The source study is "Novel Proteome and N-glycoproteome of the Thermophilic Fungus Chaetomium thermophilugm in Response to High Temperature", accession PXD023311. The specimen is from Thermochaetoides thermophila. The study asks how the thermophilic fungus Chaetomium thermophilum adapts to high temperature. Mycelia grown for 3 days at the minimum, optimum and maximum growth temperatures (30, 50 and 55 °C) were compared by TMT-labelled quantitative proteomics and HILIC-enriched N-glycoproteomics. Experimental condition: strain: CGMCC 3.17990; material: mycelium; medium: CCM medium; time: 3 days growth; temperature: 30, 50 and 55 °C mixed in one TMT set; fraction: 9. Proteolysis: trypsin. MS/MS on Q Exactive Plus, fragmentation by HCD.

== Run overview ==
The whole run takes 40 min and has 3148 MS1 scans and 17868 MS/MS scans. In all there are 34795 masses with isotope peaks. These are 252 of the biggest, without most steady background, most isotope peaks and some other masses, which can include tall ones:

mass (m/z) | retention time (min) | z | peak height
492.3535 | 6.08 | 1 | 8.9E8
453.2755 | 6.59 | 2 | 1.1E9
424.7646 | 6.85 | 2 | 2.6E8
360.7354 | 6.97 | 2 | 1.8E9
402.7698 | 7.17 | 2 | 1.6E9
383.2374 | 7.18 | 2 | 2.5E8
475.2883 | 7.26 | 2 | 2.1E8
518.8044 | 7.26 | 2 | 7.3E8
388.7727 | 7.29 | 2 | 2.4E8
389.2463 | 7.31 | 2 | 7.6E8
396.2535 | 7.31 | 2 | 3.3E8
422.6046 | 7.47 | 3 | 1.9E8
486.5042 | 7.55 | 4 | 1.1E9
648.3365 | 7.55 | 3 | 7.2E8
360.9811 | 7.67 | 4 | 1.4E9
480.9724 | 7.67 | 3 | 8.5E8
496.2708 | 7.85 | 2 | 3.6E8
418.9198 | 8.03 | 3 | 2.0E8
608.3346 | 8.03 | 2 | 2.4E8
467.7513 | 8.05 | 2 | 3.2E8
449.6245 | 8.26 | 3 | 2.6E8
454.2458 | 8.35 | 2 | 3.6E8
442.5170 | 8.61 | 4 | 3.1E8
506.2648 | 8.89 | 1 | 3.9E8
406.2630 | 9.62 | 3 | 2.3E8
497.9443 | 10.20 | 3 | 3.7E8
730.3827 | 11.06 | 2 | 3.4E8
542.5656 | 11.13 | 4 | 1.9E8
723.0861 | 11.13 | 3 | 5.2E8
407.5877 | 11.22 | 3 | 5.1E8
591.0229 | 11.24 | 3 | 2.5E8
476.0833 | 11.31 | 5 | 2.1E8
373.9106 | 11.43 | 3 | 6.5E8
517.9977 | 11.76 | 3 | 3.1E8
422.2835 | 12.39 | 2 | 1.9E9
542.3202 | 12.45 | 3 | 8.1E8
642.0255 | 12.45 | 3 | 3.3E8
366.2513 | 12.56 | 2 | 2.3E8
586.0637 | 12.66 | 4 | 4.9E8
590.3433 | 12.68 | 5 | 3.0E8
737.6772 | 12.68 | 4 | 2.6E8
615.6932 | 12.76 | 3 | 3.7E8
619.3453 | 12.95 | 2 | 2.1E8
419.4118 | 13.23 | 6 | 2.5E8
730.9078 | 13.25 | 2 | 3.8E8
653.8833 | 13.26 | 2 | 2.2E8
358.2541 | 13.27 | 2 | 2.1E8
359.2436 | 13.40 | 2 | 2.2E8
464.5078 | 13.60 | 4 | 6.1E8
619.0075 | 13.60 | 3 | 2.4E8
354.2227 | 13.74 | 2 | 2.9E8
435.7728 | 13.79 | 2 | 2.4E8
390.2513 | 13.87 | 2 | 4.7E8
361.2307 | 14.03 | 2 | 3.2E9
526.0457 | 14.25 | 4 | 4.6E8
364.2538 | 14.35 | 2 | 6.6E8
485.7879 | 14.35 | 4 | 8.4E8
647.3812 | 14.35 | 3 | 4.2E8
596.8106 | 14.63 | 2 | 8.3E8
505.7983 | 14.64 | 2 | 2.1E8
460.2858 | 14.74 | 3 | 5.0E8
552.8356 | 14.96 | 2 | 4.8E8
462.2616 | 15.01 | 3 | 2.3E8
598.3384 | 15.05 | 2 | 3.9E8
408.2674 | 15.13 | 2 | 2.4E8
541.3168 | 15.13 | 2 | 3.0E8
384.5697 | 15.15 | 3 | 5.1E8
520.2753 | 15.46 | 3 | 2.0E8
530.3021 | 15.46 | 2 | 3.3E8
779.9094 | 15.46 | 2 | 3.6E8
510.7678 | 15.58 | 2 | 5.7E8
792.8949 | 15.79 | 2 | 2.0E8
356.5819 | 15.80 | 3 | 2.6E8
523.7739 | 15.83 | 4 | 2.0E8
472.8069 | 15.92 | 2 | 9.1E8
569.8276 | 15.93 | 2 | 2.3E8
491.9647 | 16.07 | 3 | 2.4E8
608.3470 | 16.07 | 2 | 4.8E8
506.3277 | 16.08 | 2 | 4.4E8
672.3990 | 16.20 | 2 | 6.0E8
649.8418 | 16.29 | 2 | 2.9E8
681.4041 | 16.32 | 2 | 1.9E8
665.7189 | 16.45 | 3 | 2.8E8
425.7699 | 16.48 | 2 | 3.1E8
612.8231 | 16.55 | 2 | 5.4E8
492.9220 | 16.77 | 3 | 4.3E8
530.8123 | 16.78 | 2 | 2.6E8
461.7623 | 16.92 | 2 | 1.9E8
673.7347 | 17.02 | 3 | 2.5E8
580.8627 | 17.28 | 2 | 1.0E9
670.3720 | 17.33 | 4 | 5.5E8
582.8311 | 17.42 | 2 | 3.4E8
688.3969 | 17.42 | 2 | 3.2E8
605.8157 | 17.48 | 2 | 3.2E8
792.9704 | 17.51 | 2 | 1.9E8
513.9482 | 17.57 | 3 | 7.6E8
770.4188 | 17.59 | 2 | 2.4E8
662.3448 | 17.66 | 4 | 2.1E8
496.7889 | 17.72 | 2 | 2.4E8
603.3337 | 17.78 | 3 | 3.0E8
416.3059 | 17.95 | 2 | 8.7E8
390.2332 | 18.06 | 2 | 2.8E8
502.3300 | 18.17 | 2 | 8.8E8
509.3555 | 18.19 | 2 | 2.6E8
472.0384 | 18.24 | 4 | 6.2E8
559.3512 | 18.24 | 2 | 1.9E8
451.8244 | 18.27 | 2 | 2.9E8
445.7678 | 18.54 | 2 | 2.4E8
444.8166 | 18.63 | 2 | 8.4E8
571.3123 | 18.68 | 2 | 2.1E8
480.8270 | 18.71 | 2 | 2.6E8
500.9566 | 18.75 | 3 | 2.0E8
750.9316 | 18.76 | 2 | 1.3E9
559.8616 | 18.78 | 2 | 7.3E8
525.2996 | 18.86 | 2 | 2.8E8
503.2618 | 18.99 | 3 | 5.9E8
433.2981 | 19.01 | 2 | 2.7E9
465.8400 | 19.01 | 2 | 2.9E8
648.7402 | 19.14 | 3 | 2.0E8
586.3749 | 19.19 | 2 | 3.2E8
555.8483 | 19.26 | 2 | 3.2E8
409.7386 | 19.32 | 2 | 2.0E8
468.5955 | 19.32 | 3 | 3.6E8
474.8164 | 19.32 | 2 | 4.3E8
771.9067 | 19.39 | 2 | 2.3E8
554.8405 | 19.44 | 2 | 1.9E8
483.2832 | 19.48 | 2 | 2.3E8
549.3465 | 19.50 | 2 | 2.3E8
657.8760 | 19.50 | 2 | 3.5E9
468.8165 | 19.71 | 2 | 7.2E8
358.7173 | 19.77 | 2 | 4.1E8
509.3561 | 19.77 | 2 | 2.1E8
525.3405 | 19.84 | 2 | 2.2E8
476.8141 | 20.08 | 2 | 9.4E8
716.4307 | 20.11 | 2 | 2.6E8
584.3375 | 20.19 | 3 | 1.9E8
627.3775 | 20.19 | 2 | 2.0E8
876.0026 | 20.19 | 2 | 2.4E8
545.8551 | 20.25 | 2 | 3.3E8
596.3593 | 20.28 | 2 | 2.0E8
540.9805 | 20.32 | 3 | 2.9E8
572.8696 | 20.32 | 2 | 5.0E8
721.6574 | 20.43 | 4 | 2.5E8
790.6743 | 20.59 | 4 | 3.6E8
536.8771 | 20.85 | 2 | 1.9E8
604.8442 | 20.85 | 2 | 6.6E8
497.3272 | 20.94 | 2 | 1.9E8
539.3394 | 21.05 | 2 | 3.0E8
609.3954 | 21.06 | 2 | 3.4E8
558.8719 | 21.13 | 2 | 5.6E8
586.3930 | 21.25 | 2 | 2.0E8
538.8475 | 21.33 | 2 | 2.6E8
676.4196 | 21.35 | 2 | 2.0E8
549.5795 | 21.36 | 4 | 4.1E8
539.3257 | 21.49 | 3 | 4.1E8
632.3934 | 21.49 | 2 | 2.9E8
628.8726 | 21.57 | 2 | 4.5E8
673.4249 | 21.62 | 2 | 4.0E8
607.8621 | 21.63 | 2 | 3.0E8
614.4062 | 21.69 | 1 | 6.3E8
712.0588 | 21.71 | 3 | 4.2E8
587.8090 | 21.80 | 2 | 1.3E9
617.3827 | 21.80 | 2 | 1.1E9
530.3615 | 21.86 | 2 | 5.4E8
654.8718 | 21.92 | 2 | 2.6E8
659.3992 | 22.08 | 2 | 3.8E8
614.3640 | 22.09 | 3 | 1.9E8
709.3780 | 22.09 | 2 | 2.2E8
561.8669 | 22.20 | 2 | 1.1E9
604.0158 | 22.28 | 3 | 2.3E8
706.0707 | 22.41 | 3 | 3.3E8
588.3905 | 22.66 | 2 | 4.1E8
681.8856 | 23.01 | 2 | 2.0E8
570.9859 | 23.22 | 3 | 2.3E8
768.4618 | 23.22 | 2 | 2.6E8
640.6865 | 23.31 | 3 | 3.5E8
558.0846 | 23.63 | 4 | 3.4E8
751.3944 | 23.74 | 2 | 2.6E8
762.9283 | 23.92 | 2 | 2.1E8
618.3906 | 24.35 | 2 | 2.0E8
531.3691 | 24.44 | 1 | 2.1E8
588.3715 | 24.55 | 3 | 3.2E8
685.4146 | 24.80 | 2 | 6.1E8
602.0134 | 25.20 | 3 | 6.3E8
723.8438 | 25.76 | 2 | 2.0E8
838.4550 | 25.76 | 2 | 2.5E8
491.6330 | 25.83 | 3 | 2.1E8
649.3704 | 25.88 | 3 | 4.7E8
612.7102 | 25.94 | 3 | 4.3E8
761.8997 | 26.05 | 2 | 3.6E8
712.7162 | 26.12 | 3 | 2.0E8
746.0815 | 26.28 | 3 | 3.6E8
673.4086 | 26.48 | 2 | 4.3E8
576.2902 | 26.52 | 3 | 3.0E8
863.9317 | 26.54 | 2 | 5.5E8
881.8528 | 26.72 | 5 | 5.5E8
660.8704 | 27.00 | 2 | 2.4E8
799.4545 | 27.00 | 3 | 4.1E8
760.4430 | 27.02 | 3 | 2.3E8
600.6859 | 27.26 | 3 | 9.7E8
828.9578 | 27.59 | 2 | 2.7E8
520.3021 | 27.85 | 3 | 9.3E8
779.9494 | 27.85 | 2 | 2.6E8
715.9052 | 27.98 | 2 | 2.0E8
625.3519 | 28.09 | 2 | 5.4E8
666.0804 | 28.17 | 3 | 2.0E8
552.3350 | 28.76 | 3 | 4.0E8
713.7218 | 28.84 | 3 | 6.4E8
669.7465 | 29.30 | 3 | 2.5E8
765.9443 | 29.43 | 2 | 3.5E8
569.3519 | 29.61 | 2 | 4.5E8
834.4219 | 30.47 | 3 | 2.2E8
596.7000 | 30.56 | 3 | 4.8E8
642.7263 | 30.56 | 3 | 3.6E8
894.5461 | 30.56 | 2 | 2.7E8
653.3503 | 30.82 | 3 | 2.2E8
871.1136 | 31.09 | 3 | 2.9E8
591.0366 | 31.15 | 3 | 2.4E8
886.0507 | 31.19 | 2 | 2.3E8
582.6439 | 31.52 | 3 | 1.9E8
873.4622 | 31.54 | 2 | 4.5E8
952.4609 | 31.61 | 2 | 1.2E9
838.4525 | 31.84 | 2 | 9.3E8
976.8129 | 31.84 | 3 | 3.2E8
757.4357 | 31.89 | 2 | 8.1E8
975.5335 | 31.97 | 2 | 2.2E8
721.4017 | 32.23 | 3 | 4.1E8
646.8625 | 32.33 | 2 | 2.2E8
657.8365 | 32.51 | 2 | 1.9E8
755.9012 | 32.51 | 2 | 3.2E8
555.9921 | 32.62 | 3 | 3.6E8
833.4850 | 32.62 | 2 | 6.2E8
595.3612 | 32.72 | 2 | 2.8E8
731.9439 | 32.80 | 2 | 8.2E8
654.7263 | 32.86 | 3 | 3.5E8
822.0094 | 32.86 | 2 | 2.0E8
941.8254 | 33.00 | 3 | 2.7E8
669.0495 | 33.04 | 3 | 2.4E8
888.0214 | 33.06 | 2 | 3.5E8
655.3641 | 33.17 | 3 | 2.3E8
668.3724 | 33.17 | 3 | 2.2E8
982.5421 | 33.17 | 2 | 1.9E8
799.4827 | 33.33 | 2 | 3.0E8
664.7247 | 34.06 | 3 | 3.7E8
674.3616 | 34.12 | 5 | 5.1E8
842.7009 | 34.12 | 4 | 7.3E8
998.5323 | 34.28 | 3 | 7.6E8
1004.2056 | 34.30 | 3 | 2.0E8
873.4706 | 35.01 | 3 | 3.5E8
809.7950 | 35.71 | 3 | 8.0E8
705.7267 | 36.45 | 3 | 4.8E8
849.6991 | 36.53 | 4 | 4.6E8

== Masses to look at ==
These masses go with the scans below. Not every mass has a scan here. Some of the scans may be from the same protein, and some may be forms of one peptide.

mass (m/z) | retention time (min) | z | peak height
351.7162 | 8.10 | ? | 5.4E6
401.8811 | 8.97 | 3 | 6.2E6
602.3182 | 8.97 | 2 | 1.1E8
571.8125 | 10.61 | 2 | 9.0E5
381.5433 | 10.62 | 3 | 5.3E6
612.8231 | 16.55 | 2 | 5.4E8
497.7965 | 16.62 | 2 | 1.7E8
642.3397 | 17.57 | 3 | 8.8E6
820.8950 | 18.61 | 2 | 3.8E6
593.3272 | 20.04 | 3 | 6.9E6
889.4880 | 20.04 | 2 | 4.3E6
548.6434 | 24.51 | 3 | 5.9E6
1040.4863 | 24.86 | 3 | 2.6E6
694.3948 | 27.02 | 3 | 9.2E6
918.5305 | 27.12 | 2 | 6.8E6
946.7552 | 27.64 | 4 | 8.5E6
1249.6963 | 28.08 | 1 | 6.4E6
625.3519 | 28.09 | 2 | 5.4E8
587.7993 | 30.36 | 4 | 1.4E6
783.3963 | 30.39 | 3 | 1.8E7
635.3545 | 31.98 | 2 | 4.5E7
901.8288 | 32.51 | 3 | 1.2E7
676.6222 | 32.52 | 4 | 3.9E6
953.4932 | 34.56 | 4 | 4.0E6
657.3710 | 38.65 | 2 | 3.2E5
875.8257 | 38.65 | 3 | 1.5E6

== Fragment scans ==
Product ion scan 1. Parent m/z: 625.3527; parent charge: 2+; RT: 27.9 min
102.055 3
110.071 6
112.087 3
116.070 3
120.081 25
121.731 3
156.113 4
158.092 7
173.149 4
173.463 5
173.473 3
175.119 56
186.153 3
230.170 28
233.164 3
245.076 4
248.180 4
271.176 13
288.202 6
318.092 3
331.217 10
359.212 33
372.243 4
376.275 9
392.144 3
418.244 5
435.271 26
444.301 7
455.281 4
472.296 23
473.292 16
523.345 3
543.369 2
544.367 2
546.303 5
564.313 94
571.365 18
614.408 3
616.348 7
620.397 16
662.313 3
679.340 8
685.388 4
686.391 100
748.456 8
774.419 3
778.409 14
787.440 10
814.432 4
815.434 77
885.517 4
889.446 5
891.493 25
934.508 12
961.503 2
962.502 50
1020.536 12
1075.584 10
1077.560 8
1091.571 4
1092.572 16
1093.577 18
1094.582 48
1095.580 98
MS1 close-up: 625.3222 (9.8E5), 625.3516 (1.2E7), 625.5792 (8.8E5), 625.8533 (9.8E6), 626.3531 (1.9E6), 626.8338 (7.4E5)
Peak assignments:
175.119: y1
288.202: y2
435.271: y3
564.313: y4
679.340: y5
778.409: y6
891.493: y7
359.212: b1
472.296: b2
571.365: b3
686.391: b4
815.434: b5
962.502: b6
1075.584: b7
158.092: y1-17
271.176: y2-17
418.244: y3-17
546.303: y4-18
662.313: y5-17
331.217: a1
444.301: a2
543.369: a3
787.440: a5
934.508: a6
616.348: p-18^2
245.076: int. DE
392.144: int. DEF
102.055: imm. E
112.087: imm. R-17
120.081: imm. F
230.170: tag ion
Rank 1: (+229.16)-EIVDEFIR
Assignment confidence: 0.99
Further peaks fit a co-eluting peptide: (+229.16)-AATVSDDATMC(+57.02)FLHGAPFK(+229.16) [z=4] - b2 372.243, y1 376.275, b3 473.292, y2 523.345, y3 620.397, y5 748.456, b6 774.419, y6 885.517, b7 889.446

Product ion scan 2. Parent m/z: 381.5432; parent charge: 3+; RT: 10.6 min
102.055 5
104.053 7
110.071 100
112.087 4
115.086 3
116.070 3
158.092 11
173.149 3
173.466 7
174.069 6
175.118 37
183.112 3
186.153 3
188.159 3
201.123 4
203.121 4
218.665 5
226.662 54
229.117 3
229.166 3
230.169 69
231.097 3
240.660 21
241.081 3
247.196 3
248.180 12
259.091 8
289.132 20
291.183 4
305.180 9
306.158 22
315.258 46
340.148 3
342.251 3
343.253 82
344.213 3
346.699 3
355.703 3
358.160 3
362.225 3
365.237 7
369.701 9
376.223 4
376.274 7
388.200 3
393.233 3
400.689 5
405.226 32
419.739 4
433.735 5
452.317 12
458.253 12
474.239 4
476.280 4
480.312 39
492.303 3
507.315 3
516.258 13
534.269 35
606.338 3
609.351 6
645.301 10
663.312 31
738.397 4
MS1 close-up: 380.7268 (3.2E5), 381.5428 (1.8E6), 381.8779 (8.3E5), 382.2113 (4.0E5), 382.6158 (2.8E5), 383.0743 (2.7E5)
Peak assignments:
175.118: y1
306.158: y2
405.226: y3
534.269: y4
663.312: y5
400.689: y6^2
343.253: b1
480.312: b2
240.660: b2^2
609.351: b3
305.180: b3^2
738.397: b4
369.701: b4^2
158.092: y1-17
289.132: y2-17
388.200: y3-17
516.258: y4-18
645.301: y5-18
315.258: a1
452.317: a2
201.123: int. EV-28
229.117: int. EV
231.097: int. EE-28
241.081: int. EE-18
259.091: int. EE
340.148: int. EEV-18
358.160: int. EEV
102.055: imm. E
104.053: imm. M
110.071: imm. H
112.087: imm. R-17
230.169: tag ion
Rank 1: (+229.16)-IHEEVMR
Assignment confidence: 0.99

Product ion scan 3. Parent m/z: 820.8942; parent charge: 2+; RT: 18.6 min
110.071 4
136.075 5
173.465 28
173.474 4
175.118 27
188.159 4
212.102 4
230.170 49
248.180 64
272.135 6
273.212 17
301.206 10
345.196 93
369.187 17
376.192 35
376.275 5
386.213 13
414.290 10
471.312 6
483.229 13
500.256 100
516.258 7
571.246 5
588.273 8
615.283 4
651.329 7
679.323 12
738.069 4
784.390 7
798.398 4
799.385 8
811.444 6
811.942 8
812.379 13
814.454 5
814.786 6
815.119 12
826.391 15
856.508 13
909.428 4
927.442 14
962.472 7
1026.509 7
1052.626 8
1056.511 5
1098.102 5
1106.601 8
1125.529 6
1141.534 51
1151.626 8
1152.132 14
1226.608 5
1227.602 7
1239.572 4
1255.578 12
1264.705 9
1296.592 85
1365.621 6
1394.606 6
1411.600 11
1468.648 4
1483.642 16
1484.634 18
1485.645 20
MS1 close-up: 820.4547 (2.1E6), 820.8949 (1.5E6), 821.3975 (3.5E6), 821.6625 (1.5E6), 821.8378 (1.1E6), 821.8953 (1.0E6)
Peak assignments:
175.118: y1
386.213: y3
500.256: y4
615.283: y5
962.472: y8
1125.529: y9
1239.572: y10
1296.592: y11
345.196: b1
516.258: b3
679.323: b4
826.391: b5
927.442: b6
1026.509: b7
1141.534: b8
1255.578: b9
272.135: y2-17
369.187: y3-17
483.229: y4-17
909.428: b6-18
651.329: a4
798.398: a5
812.379: p-17^2
212.102: int. NP
136.075: imm. Y
230.170: tag ion
Rank 1: (+229.16)-N(+0.98)GNYFTVDNPNR
Assignment confidence: 0.99

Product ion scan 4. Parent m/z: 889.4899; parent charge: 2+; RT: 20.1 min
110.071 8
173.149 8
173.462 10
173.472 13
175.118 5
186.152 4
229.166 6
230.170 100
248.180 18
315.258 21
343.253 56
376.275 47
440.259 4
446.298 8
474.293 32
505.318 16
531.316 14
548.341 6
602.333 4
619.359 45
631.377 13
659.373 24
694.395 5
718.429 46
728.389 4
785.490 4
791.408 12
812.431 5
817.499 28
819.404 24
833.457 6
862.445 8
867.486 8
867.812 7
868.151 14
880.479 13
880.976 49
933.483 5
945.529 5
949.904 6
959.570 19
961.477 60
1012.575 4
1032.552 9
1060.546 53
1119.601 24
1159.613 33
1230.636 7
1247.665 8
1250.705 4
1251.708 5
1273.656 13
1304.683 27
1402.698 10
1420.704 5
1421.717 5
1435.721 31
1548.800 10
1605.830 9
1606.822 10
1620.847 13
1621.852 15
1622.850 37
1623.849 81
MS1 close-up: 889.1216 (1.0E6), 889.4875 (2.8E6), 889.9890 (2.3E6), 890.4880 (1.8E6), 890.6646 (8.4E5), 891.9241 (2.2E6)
Peak assignments:
376.275: y1
505.318: y2
619.359: y3
718.429: y4
817.499: y5
959.570: y7
1119.601: y8
1247.665: y9
1304.683: y10
1435.721: y11
343.253: b1
474.293: b2
531.316: b3
659.373: b4
819.404: b5
961.477: b7
1060.546: b8
1159.613: b9
1273.656: b10
1402.698: b11
602.333: y3-17
1230.636: y9-17
315.258: a1
446.298: a2
631.377: a4
791.408: a5
933.483: a7
1032.552: a8
880.479: p-18^2
880.976: p-17^2
230.170: tag ion
Rank 1: (+229.16)-LMGQC(+57.02)AAVVNEK(+229.16)
Assignment confidence: 0.99

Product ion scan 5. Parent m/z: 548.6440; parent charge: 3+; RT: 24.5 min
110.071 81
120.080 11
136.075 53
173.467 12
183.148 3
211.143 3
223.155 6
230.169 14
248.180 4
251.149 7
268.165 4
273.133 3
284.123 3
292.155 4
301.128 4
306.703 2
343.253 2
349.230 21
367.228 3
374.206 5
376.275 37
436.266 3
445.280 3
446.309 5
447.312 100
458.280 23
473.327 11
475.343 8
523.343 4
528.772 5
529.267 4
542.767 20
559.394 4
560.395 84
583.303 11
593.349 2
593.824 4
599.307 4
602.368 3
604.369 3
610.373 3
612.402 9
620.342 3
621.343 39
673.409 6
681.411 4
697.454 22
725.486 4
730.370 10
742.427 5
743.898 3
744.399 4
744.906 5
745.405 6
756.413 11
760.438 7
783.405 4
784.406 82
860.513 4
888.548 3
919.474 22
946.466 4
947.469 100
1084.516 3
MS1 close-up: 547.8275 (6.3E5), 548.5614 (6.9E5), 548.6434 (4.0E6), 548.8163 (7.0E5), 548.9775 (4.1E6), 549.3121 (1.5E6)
Peak assignments:
376.275: y1
447.312: y2
560.395: y3
697.454: y4
349.230: y4^2
860.513: y5
593.824: y7^2
343.253: b1
458.280: b2
621.343: b3
784.406: b4
947.469: b5
542.767: b6^2
599.307: b7^2
593.349: a3
756.413: a4
919.474: a5
223.155: int. HL-28
251.149: int. HL
273.133: int. YH-28
301.128: int. YH
110.071: imm. H
136.075: imm. Y
230.169: tag ion
Rank 1: (+229.16)-LDYYYHLAK(+229.16)
Assignment confidence: 0.99

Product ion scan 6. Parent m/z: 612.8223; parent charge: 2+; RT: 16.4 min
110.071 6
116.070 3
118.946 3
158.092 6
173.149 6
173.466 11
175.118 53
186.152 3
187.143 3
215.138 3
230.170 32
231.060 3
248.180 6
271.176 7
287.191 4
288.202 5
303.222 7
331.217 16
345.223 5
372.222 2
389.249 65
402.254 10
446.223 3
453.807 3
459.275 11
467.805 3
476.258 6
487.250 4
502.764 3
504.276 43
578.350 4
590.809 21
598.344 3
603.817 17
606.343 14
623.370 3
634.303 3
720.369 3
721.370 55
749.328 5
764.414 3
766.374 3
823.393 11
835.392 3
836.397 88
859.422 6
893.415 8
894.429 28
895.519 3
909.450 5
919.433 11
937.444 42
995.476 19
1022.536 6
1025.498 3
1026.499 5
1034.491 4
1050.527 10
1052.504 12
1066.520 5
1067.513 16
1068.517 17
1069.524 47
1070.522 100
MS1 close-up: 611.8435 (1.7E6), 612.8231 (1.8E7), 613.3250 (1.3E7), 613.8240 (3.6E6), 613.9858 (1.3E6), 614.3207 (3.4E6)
Peak assignments:
175.118: y1
288.202: y2
389.249: y3
504.276: y4
766.374: y6
823.393: y7
894.429: y8
331.217: b1
402.254: b2
459.275: b3
606.343: b4
721.370: b5
836.397: b6
937.444: b7
1050.527: b8
158.092: y1-17
271.176: y2-17
372.222: y3-17
487.250: y4-17
919.433: b7-18
303.222: a1
578.350: a4
909.450: a7
1022.536: a8
603.817: p-18^2
187.143: int. TI-28
215.138: int. TI
231.060: int. DD
230.170: tag ion
Rank 1: (+229.16)-TAGFDDTIR
Assignment confidence: 0.99

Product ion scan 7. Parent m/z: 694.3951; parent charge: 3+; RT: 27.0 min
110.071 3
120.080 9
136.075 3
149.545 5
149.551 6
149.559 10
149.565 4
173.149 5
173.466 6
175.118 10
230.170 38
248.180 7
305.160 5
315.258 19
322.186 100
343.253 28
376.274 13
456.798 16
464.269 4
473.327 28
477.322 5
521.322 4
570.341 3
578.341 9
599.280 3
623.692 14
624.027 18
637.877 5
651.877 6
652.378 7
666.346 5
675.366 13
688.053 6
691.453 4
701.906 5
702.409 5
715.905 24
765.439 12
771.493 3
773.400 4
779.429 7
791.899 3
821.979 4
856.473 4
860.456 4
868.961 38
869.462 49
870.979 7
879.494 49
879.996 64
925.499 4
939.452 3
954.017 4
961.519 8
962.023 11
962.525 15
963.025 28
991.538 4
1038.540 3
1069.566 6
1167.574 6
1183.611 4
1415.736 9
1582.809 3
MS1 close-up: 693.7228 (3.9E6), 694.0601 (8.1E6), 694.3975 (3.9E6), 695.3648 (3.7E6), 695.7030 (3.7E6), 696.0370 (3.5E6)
Peak assignments: none made
Rank 1: no peptide assigned

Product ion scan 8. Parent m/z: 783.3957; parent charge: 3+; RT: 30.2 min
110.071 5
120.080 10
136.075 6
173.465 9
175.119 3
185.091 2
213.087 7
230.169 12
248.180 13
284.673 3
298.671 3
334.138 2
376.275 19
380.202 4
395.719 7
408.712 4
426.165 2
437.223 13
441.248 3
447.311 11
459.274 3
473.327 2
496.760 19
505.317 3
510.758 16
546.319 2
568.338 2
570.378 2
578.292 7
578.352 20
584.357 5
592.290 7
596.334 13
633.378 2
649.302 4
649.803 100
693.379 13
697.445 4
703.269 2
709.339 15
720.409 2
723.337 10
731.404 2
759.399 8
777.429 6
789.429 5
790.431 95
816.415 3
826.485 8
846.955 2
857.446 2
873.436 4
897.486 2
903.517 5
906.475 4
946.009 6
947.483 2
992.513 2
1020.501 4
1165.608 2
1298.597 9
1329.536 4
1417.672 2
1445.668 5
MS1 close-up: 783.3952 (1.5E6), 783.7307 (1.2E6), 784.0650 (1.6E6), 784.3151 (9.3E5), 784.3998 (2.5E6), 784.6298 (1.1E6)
Peak assignments:
376.275: y1
447.311: y2
578.352: y3
693.379: y4
790.431: y5
395.719: y5^2
903.517: y6
1165.608: y8
459.274: b2
596.334: b3
298.671: b3^2
759.399: b4
380.202: b4^2
816.415: b5
408.712: b5^2
873.436: b6
437.223: b6^2
1020.501: b7
510.758: b7^2
592.290: b8^2
1298.597: b9
649.803: b9^2
1445.668: b10
723.337: b10^2
568.338: a3
731.404: a4
992.513: a7
1417.672: a10
185.091: int. PD-28
213.087: int. PD
426.165: int. FYD
110.071: imm. H
120.080: imm. F
136.075: imm. Y
230.169: tag ion
Rank 1: (+229.16)-QTHYGGFYDFIPDMAK(+229.16)
Assignment confidence: 0.99

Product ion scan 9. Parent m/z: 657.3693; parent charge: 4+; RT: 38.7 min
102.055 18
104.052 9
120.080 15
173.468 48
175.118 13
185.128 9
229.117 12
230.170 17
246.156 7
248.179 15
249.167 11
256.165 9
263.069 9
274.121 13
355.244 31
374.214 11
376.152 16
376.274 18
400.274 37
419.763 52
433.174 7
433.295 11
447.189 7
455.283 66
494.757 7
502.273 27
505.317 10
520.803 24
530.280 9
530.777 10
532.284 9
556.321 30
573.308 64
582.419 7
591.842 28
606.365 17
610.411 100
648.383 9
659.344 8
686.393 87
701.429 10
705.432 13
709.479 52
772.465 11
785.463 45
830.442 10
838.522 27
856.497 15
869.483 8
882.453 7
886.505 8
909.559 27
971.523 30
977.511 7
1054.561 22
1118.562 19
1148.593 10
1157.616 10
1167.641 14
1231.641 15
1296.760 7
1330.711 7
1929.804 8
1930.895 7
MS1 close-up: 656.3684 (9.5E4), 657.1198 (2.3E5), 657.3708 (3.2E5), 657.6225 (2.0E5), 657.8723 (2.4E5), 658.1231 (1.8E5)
Peak assignments:
175.118: y1
246.156: y2
374.214: y3
502.273: y4
573.308: y5
686.393: y6
785.463: y7
856.497: y8
971.523: y9
1118.562: y10
1231.641: y11
1330.711: y12
400.274: b2
610.411: b4
709.479: b5
838.522: b6
909.559: b7
1054.561: y10-64
1167.641: y11-64
582.419: a4
185.128: int. AL
229.117: int. VE
256.165: int. AAL
263.069: int. M(+15.99)D
274.121: int. AMA
376.152: int. IM(+15.99)D
433.174: int. M(+15.99)DAV
447.189: int. IM(+15.99)DA
102.055: imm. E
104.052: imm. M
230.170: tag ion
Rank 1: (+229.16)-AVPIVEAMAALVIM(+15.99)DAVLAQQAR as its M+1 isotope
Assignment confidence: 0.99

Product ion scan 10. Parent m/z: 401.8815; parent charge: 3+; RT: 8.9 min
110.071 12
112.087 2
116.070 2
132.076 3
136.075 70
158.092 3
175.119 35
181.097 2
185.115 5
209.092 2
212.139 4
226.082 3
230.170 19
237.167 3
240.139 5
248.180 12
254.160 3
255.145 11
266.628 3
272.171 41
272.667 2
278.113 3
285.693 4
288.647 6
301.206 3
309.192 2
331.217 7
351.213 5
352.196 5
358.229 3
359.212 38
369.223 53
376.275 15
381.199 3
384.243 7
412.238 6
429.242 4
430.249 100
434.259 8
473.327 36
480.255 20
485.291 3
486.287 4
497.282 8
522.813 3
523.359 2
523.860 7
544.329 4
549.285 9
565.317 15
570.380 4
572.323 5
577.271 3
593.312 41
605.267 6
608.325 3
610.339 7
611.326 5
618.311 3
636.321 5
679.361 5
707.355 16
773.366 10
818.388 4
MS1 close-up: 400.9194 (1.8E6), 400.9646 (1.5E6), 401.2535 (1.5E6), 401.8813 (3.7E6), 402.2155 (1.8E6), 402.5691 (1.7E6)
Peak assignments:
175.119: y1
272.171: y2
369.223: y3
185.115: y3^2
497.282: y4
611.326: y5
359.212: b1
430.249: b2
593.312: b3
707.355: b4
158.092: y1-17
254.160: y2-18
255.145: y2-17
351.213: y3-18
352.196: y3-17
480.255: y4-17
412.238: b2-18
818.388: b5-17
331.217: a1
565.317: a3
679.361: a4
278.113: int. YN
112.087: imm. R-17
136.075: imm. Y
230.170: tag ion
Rank 1: (+229.16)-EAYNQPPR
Assignment confidence: 0.99

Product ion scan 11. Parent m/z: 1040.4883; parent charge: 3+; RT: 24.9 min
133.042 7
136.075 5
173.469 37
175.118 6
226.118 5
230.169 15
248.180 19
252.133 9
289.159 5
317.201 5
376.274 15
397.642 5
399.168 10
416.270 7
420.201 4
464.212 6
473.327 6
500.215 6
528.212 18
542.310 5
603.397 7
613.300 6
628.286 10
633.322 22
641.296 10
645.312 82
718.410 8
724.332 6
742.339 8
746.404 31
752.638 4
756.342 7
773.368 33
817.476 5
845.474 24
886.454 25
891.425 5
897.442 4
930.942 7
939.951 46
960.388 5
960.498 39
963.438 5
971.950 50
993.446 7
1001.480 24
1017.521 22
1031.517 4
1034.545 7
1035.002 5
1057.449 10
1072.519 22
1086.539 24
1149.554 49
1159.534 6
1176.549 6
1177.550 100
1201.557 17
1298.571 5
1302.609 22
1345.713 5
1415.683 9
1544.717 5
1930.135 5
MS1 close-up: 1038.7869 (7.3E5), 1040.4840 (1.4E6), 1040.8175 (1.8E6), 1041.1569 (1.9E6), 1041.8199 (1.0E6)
Peak assignments:
175.118: y1
289.159: y2
420.201: y3
645.312: y5
773.368: y6
886.454: y7
1001.480: y8
1072.519: y9
1201.557: y10
1302.609: y11
1415.683: y12
971.950: y17^2
317.201: b1
416.270: b2
633.322: b4
746.404: b5
845.474: b6
960.498: b7
1017.521: b8
1177.550: b9
628.286: y5-17
756.342: y6-17
939.951: y17-64^2
963.438: y17-17^2
1159.534: b9-18
718.410: a5
817.476: a6
1149.554: a9
226.118: int. QP
252.133: int. PPG
399.168: int. PPGM(+15.99)
528.212: int. PPGM(+15.99)E
641.296: int. PPGM(+15.99)EL
133.042: imm. C(cam)
230.169: tag ion
Rank 1: (+229.16)-SVGC(+57.02)IVDGC(+57.02)PPGM(+15.99)ELTEADIQPQMNR
Assignment confidence: 0.98

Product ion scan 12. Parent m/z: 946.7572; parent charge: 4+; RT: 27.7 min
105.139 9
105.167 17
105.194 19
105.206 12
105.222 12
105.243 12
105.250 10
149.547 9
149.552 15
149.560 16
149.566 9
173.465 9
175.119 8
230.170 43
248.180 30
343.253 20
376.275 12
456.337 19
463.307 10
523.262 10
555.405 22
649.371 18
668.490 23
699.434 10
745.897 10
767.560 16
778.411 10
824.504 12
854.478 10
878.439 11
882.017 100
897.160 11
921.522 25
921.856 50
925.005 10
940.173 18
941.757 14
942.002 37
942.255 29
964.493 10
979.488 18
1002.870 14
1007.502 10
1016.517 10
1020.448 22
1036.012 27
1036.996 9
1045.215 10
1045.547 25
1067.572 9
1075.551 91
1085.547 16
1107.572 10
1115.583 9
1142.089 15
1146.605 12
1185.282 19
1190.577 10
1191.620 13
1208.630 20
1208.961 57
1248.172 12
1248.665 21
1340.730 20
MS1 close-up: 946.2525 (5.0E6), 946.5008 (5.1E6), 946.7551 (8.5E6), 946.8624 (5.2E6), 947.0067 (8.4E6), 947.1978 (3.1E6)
Peak assignments:
376.275: y1
463.307: y2
649.371: y4
778.411: y5
964.493: y6
925.005: y12^2
1067.572: y15^2
1146.605: y17^2
921.522: y19^3
1002.870: y21^3
1020.448: b7
745.897: b9^2
1045.547: b16^2
897.160: b19^3
940.173: b20^3
1045.215: b22^3
941.757: p-18^4
942.002: p-17^4
230.170: tag ion
921.856: y19^3 13C
942.255: p-17^4 13C
Rank 1: (+229.16)-C(+57.02)GSLEEDK(+229.16)LSAGVEGVK(+229.16)LEEWEGESK(+229.16) as its M+2 isotope
Assignment confidence: 0.90

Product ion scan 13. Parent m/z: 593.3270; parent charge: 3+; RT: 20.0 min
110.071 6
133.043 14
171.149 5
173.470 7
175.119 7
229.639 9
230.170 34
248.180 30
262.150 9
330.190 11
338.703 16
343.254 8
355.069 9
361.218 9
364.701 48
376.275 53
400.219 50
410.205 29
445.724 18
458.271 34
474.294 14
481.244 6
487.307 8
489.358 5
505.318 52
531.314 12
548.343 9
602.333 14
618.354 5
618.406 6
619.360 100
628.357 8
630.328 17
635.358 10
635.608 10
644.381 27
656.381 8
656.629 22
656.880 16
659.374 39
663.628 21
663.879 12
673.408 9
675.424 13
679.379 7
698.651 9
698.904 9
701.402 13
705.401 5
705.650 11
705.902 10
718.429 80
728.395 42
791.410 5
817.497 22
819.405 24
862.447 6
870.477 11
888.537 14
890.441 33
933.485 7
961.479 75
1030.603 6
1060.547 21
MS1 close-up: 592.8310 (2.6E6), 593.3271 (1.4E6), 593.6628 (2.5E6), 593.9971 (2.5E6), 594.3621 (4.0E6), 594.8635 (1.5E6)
The same neutral mass as scan 4, in a different charge state and at about the same time. The peaks in common include scan 4's b5, b7, b8, y1, y2, y3, y4 and y5.
Peak assignments:
376.275: y1
505.318: y2
619.360: y3
718.429: y4
817.497: y5
888.537: y6
343.254: b1
474.294: b2
531.314: b3
659.374: b4
819.405: b5
890.441: b6
961.479: b7
1060.547: b8
487.307: y2-18
602.333: y3-17
701.402: y4-17
791.410: a5
862.447: a6
933.485: a7
133.043: imm. C(cam)
230.170: tag ion
Rank 1: (+229.16)-LMGQC(+57.02)AAVVNEK(+229.16)
Assignment confidence: 0.99

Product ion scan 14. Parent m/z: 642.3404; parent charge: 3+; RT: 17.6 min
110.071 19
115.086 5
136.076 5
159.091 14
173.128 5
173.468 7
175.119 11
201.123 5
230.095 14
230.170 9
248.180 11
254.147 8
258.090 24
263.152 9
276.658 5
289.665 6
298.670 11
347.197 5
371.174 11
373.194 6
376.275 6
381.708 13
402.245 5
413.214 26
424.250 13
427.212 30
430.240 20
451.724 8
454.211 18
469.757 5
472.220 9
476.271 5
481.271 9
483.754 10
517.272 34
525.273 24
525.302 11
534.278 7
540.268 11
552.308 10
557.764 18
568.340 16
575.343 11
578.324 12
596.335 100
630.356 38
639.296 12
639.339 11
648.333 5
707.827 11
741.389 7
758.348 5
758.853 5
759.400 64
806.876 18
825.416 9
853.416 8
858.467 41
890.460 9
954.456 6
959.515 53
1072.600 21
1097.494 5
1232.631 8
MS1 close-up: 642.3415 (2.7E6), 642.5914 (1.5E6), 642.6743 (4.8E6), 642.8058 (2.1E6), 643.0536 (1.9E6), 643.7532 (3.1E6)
Peak assignments:
175.119: y1
430.240: y4
517.272: y5
630.356: y6
759.400: y7
858.467: y8
959.515: y9
1072.600: y10
1232.631: y11
424.250: b2
525.302: b3
263.152: b3^2
596.335: b4
298.670: b4^2
347.197: b5^2
853.416: b6
427.212: b6^2
483.754: b7^2
534.278: b8^2
648.333: b10^2
413.214: y4-17
741.389: y7-18
254.147: b3-18^2
578.324: b4-18
289.665: b4-18^2
525.273: b8-18^2
568.340: a4
173.128: int. TV-28
201.123: int. TV
230.095: int. PC(+57.02)-28
258.090: int. PC(+57.02)
371.174: int. PC(+57.02)L
472.220: int. PC(+57.02)LT
110.071: imm. H
230.170: tag ion
Rank 1: (+229.16)-GHTAPC(+57.02)LTVELSPTGR
Assignment confidence: 0.99
Further peaks fit a co-eluting peptide: (+229.16)-M(+15.99)YVWEPTHYPDNDRDNIR [z=4] - y3 402.245, b2 540.268, b3 639.339, b4 825.416, b5 954.456

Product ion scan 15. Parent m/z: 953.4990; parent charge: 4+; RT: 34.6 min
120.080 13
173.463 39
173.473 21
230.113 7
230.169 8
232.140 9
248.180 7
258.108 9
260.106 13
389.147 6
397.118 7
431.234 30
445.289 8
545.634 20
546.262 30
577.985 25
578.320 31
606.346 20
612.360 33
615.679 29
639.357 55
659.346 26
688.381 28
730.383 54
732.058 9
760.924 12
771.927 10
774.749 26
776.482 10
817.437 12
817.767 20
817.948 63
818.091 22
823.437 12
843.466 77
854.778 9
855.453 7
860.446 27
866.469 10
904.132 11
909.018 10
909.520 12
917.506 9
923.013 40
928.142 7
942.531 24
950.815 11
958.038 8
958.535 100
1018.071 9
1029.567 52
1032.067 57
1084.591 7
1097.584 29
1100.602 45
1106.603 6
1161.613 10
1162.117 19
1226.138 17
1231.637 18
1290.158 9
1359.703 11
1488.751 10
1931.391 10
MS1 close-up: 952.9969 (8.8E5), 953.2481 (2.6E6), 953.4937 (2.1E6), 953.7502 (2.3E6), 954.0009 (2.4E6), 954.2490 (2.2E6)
Peak assignments:
232.140: y2
431.234: y4
546.262: y5
659.346: y6
730.383: y7
843.466: y8
942.531: y9
1029.567: y10
1100.602: y11
1231.637: y12
1359.703: y13
1488.751: y14
612.360: b6^2
760.924: b9^2
817.948: b10^2
545.634: b10^3
577.985: b11^3
923.013: b12^2
615.679: b12^3
958.535: b13^2
639.357: b13^3
1032.067: b14^2
688.381: b14^3
1097.584: b15^2
732.058: b15^3
1161.613: b16^2
774.749: b16^3
1226.138: b17^2
817.767: b17^3
1290.158: b18^2
860.446: b18^3
904.132: b19^3
230.113: int. QE-28
258.108: int. QE
260.106: int. MQ
389.147: int. MQE
120.080: imm. F
230.169: tag ion
578.320: b11^3 13C
1162.117: b16^2 13C
Rank 1: (+229.16)-QEEHLK(+229.16)PAENPLAFMQEQMASVLALDAQGR as its M+1 isotope
Assignment confidence: 0.99

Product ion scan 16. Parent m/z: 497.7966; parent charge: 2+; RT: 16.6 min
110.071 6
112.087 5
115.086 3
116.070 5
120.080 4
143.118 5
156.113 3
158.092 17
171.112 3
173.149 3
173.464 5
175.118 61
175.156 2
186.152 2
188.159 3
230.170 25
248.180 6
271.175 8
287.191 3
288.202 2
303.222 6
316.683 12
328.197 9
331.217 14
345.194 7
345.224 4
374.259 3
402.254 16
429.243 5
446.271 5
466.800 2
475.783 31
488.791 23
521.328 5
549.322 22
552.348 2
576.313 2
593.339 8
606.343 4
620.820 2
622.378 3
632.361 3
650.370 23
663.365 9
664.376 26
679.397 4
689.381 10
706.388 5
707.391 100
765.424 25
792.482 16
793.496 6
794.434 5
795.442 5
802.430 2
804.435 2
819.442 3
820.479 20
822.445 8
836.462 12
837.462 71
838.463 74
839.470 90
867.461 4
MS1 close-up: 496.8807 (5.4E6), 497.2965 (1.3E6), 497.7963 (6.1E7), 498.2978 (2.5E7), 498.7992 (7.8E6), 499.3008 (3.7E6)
Peak assignments:
175.118: y1
288.202: y2
345.224: y3
446.271: y4
593.339: y5
664.376: y6
331.217: b1
402.254: b2
549.322: b3
650.370: b4
707.391: b5
820.479: b6
158.092: y1-17
271.175: y2-17
328.197: y3-17
429.243: y4-17
576.313: y5-17
632.361: b4-18
689.381: b5-18
303.222: a1
374.259: a2
521.328: a3
622.378: a4
679.397: a5
792.482: a6
488.791: p-18^2
143.118: int. GI-28
171.112: int. GI
112.087: imm. R-17
120.080: imm. F
230.170: tag ion
Rank 1: (+229.16)-TAFTGIR
Assignment confidence: 0.99

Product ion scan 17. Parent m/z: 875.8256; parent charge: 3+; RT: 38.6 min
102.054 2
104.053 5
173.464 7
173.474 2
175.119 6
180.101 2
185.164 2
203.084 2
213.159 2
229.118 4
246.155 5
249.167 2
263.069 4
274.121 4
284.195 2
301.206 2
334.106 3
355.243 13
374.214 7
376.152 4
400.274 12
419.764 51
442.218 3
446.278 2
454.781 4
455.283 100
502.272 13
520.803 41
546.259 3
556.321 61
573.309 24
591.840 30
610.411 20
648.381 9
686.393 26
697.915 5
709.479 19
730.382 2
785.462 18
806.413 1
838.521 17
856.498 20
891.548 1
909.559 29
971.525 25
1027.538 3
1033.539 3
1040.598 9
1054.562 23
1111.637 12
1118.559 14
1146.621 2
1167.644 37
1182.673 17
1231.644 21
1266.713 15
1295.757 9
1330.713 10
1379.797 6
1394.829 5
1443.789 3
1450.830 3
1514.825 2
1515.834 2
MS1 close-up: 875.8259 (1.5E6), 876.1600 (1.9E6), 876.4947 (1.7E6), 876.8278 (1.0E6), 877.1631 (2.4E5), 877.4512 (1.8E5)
Peak assignments:
175.119: y1
246.155: y2
374.214: y3
502.272: y4
573.309: y5
686.393: y6
785.462: y7
856.498: y8
971.525: y9
1118.559: y10
1231.644: y11
1330.713: y12
1443.789: y13
1514.825: y14
301.206: b1
400.274: b2
610.411: b4
709.479: b5
838.521: b6
909.559: b7
1040.598: b8
1111.637: b9
1182.673: b10
1295.757: b11
1394.829: b12
1054.562: y10-64
1167.644: y11-64
1266.713: y12-64
1379.797: y13-64
1450.830: y14-64
891.548: b7-18
185.164: int. IV-28
203.084: int. AM
213.159: int. IV
229.118: int. VE
263.069: int. M(+15.99)D
274.121: int. AMA
284.195: int. ALV
334.106: int. M(+15.99)DA
376.152: int. IM(+15.99)D
102.054: imm. E
104.053: imm. M
1515.834: y14 13C
Rank 1: (+229.16)-AVPIVEAMAALVIM(+15.99)DAVLAQQAR
Assignment confidence: 0.99

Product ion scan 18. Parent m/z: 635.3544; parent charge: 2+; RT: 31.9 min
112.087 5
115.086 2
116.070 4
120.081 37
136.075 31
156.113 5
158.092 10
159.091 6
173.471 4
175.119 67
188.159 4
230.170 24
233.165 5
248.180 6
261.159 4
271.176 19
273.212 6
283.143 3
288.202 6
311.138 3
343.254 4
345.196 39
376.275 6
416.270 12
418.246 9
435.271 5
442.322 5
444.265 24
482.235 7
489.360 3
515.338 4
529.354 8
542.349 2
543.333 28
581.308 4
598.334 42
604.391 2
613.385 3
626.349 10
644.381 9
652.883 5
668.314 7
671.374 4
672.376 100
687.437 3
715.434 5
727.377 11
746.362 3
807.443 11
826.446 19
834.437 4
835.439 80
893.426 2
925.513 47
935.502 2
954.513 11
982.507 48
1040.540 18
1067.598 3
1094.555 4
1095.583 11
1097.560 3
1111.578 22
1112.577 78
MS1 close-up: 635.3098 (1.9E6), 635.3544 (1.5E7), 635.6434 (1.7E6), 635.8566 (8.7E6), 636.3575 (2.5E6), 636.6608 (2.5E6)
Peak assignments:
175.119: y1
288.202: y2
435.271: y3
598.334: y4
727.377: y5
826.446: y6
925.513: y7
345.196: b1
444.265: b2
543.333: b3
672.376: b4
835.439: b5
982.507: b6
1095.583: b7
158.092: y1-17
271.176: y2-17
418.246: y3-17
581.308: y4-17
416.270: a2
515.338: a3
644.381: a4
807.443: a5
954.513: a6
1067.598: a7
626.349: p-18^2
233.165: int. FL-28
261.159: int. FL
283.143: int. YF-28
311.138: int. YF
112.087: imm. R-17
120.081: imm. F
136.075: imm. Y
230.170: tag ion
Rank 1: (+229.16)-DVVEYFLR
Assignment confidence: 0.99
Further peaks fit a co-eluting peptide: (+229.16)-LVSWYDNEWGYSR [z=3] - b2 442.322, y4 482.235, b3 529.354, y5 668.314, b4 715.434

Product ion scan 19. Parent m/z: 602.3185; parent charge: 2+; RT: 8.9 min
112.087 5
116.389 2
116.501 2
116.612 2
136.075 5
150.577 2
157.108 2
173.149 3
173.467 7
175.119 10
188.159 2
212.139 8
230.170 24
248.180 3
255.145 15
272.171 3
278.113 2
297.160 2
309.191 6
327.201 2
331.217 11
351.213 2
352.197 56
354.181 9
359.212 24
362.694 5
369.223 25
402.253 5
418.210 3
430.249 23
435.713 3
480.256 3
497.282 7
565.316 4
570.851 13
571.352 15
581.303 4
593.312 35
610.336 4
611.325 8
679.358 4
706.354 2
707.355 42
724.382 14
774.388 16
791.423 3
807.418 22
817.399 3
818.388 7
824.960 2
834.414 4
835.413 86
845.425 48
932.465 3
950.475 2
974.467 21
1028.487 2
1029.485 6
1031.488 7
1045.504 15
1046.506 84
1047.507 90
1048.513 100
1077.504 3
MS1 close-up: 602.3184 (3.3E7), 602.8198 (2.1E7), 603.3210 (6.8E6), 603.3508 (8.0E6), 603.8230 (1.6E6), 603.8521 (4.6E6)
Same neutral mass as scan 10, in a different charge state and at about the same time. Recurring here: that scan's b2, b3, b4, y1, y2, y3, y4 and y5.
Peak assignments:
175.119: y1
272.171: y2
369.223: y3
497.282: y4
611.325: y5
774.388: y6
845.425: y7
359.212: b1
430.249: b2
593.312: b3
707.355: b4
835.413: b5
932.465: b6
157.108: y1-18
255.145: y2-17
351.213: y3-18
352.197: y3-17
480.256: y4-17
817.399: b5-18
818.388: b5-17
331.217: a1
402.253: a2
565.316: a3
679.358: a4
807.418: a5
278.113: int. YN
112.087: imm. R-17
136.075: imm. Y
230.170: tag ion
Rank 1: (+229.16)-EAYNQPPR
Assignment confidence: 0.99

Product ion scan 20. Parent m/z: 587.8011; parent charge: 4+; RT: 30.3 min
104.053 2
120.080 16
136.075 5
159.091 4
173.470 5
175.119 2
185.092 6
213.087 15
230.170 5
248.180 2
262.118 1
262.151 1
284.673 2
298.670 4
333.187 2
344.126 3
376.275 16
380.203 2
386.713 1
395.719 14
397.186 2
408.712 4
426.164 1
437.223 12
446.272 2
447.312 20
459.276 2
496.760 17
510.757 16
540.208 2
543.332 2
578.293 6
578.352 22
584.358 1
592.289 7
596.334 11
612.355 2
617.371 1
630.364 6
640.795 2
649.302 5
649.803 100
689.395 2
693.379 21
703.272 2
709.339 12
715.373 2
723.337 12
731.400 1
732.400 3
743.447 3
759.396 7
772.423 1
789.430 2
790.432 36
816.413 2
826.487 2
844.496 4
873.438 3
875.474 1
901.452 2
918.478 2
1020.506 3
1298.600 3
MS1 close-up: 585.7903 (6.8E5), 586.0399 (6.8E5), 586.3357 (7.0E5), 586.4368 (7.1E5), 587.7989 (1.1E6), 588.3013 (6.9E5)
The same neutral mass as scan 8, at another charge and at about the same time. Shared peaks include that scan's b9^2, b10^2, y1, y2, y3, y4, y5 and y5^2.
Peak assignments:
376.275: y1
447.312: y2
578.352: y3
693.379: y4
790.432: y5
395.719: y5^2
459.276: b2
596.334: b3
298.670: b3^2
759.396: b4
380.203: b4^2
816.413: b5
408.712: b5^2
873.438: b6
437.223: b6^2
1020.506: b7
510.757: b7^2
592.289: b8^2
1298.600: b9
649.803: b9^2
723.337: b10^2
772.423: y5-18
386.713: y5-18^2
640.795: b9-18^2
731.400: a4
185.092: int. PD-28
213.087: int. PD
262.118: int. GGF
344.126: int. PDM
426.164: int. FYD
104.053: imm. M
120.080: imm. F
136.075: imm. Y
230.170: tag ion
Rank 1: (+229.16)-QTHYGGFYDFIPDMAK(+229.16)
Assignment confidence: 0.99

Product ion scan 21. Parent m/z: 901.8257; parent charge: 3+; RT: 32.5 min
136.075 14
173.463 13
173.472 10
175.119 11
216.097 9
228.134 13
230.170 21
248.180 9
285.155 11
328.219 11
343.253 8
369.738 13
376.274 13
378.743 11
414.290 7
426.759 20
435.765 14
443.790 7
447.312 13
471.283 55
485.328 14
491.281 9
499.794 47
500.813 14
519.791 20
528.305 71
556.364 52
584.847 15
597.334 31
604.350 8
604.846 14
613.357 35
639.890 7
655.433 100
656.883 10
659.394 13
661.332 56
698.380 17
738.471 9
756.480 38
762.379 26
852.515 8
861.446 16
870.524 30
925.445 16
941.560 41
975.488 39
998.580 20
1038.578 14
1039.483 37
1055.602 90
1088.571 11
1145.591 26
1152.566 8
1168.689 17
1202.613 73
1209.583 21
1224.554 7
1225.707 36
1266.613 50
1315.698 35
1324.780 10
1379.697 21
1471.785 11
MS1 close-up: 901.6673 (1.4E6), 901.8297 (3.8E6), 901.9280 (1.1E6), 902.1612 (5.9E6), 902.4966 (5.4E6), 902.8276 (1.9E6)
Peak assignments:
175.119: y1
661.332: y5
762.379: y6
925.445: y7
1039.483: y8
1152.566: y9
1209.583: y10
1266.613: y11
1379.697: y12
1145.591: y23^2
343.253: b1
414.290: b2
485.328: b3
556.364: b4
655.433: b5
756.480: b6
870.524: b7
941.560: b8
998.580: b9
1055.602: b10
1168.689: b11
1225.707: b12
1324.780: b13
597.334: y5-64
698.380: y6-64
861.446: y7-64
975.488: y8-64
1088.571: y9-64
1202.613: y11-64
1315.698: y12-64
1471.785: y14-64
738.471: b6-18
852.515: b7-18
1038.578: b10-17
216.097: int. TN
228.134: int. IN
285.155: int. GIN
136.075: imm. Y
230.170: tag ion
Rank 1: (+229.16)-LAAAVTNAGGLGVLGGINYTPEM(+15.99)LR
Assignment confidence: 0.99

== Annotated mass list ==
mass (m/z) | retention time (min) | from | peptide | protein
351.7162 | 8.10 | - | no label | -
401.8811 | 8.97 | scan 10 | (+229.16)-EAYNQPPR | trimethyllysine dioxygenase (G0SGT3)
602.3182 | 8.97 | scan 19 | (+229.16)-EAYNQPPR | trimethyllysine dioxygenase (G0SGT3)
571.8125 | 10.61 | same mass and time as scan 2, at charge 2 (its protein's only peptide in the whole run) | (+229.16)-IHEEVMR | Mediator complex subunit 15 KIX domain-containing protein (G0SHL5) (rests on one peptide)
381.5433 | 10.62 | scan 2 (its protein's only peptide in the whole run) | (+229.16)-IHEEVMR | Mediator complex subunit 15 KIX domain-containing protein (G0SHL5) (rests on one peptide)
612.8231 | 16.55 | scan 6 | (+229.16)-TAGFDDTIR | 2-nitropropane dioxygenase-like protein (G0S8M6)
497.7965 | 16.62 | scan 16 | (+229.16)-TAFTGIR | trimethyllysine dioxygenase (G0SGT3)
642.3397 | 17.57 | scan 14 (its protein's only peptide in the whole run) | (+229.16)-GHTAPC(+57.02)LTVELSPTGR | WD40 repeat-containing protein (G0S0H2) (rests on one peptide)
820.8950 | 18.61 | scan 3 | (+229.16)-N(+0.98)GNYFTVDNPNR | trimethyllysine dioxygenase (G0SGT3)
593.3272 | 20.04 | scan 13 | (+229.16)-LMGQC(+57.02)AAVVNEK(+229.16) | 2-nitropropane dioxygenase-like protein (G0S8M6)
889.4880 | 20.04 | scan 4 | (+229.16)-LMGQC(+57.02)AAVVNEK(+229.16) | 2-nitropropane dioxygenase-like protein (G0S8M6)
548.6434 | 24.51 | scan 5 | (+229.16)-LDYYYHLAK(+229.16) | trimethyllysine dioxygenase (G0SGT3)
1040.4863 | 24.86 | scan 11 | (+229.16)-SVGC(+57.02)IVDGC(+57.02)PPGM(+15.99)ELTEADIQPQMNR | Chorismate synthase (G0S202)
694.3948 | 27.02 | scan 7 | no label | -
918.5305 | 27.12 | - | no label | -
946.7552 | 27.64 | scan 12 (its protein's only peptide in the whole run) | (+229.16)-C(+57.02)GSLEEDK(+229.16)LSAGVEGVK(+229.16)LEEWEGESK(+229.16) as its M+2 isotope | Ankyrin-repeat containing protein (G0S782) (rests on one peptide)
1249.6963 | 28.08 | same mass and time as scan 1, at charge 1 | (+229.16)-EIVDEFIR | 2-nitropropane dioxygenase-like protein (G0S8M6)
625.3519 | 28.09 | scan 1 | (+229.16)-EIVDEFIR | 2-nitropropane dioxygenase-like protein (G0S8M6)
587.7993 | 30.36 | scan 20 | (+229.16)-QTHYGGFYDFIPDMAK(+229.16) | trimethyllysine dioxygenase (G0SGT3)
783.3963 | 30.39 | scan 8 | (+229.16)-QTHYGGFYDFIPDMAK(+229.16) | trimethyllysine dioxygenase (G0SGT3)
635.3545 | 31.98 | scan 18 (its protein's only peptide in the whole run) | (+229.16)-DVVEYFLR | Ankyrin-repeat containing protein (G0S782) (rests on one peptide)
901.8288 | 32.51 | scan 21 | (+229.16)-LAAAVTNAGGLGVLGGINYTPEM(+15.99)LR | 2-nitropropane dioxygenase-like protein (G0S8M6)
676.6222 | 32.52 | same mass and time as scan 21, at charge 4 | (+229.16)-LAAAVTNAGGLGVLGGINYTPEM(+15.99)LR | 2-nitropropane dioxygenase-like protein (G0S8M6)
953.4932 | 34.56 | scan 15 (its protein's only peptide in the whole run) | (+229.16)-QEEHLK(+229.16)PAENPLAFMQEQMASVLALDAQGR as its M+1 isotope | Mediator complex subunit 15 KIX domain-containing protein (G0SHL5) (rests on one peptide)
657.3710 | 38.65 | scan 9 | (+229.16)-AVPIVEAMAALVIM(+15.99)DAVLAQQAR as its M+1 isotope | Chorismate synthase (G0S202)
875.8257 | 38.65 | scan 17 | (+229.16)-AVPIVEAMAALVIM(+15.99)DAVLAQQAR | Chorismate synthase (G0S202)

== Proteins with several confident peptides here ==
- Scans 1, 4, 6, 13 and 21: 4 peptides of 2-nitropropane dioxygenase-like protein (CTHT_0038630, G0S8M6, Chaetomium thermophilum). These scans cover residues 34-58, 246-254, 338-349 and 354-361 of its 382 residues.
- Scans 2 and 15: 2 peptides of Mediator complex subunit 15 KIX domain-containing protein (CTHT_0070460, G0SHL5, Chaetomium thermophilum). These scans cover residues 244-250 and 1342-1371 of its 1625 residues.
- Scans 3, 5, 8, 10, 16, 19 and 20: 5 peptides of trimethyllysine dioxygenase (CTHT_0067480, G0SGT3, Chaetomium thermophilum). These scans cover residues 84-95, 186-193, 257-272, 336-344 and 442-448 of its 480 residues.
- Scans 9, 11 and 17: 2 peptides of Chorismate synthase (CTHT_0015480, G0S202, Chaetomium thermophilum). These scans cover residues 20-45 and 373-395 of its 427 residues.
- Scans 12 and 18: 2 peptides of Ankyrin-repeat containing protein (CTHT_0027760, G0S782, Chaetomium thermophilum). These scans cover residues 141-148 and 171-196 of its 205 residues.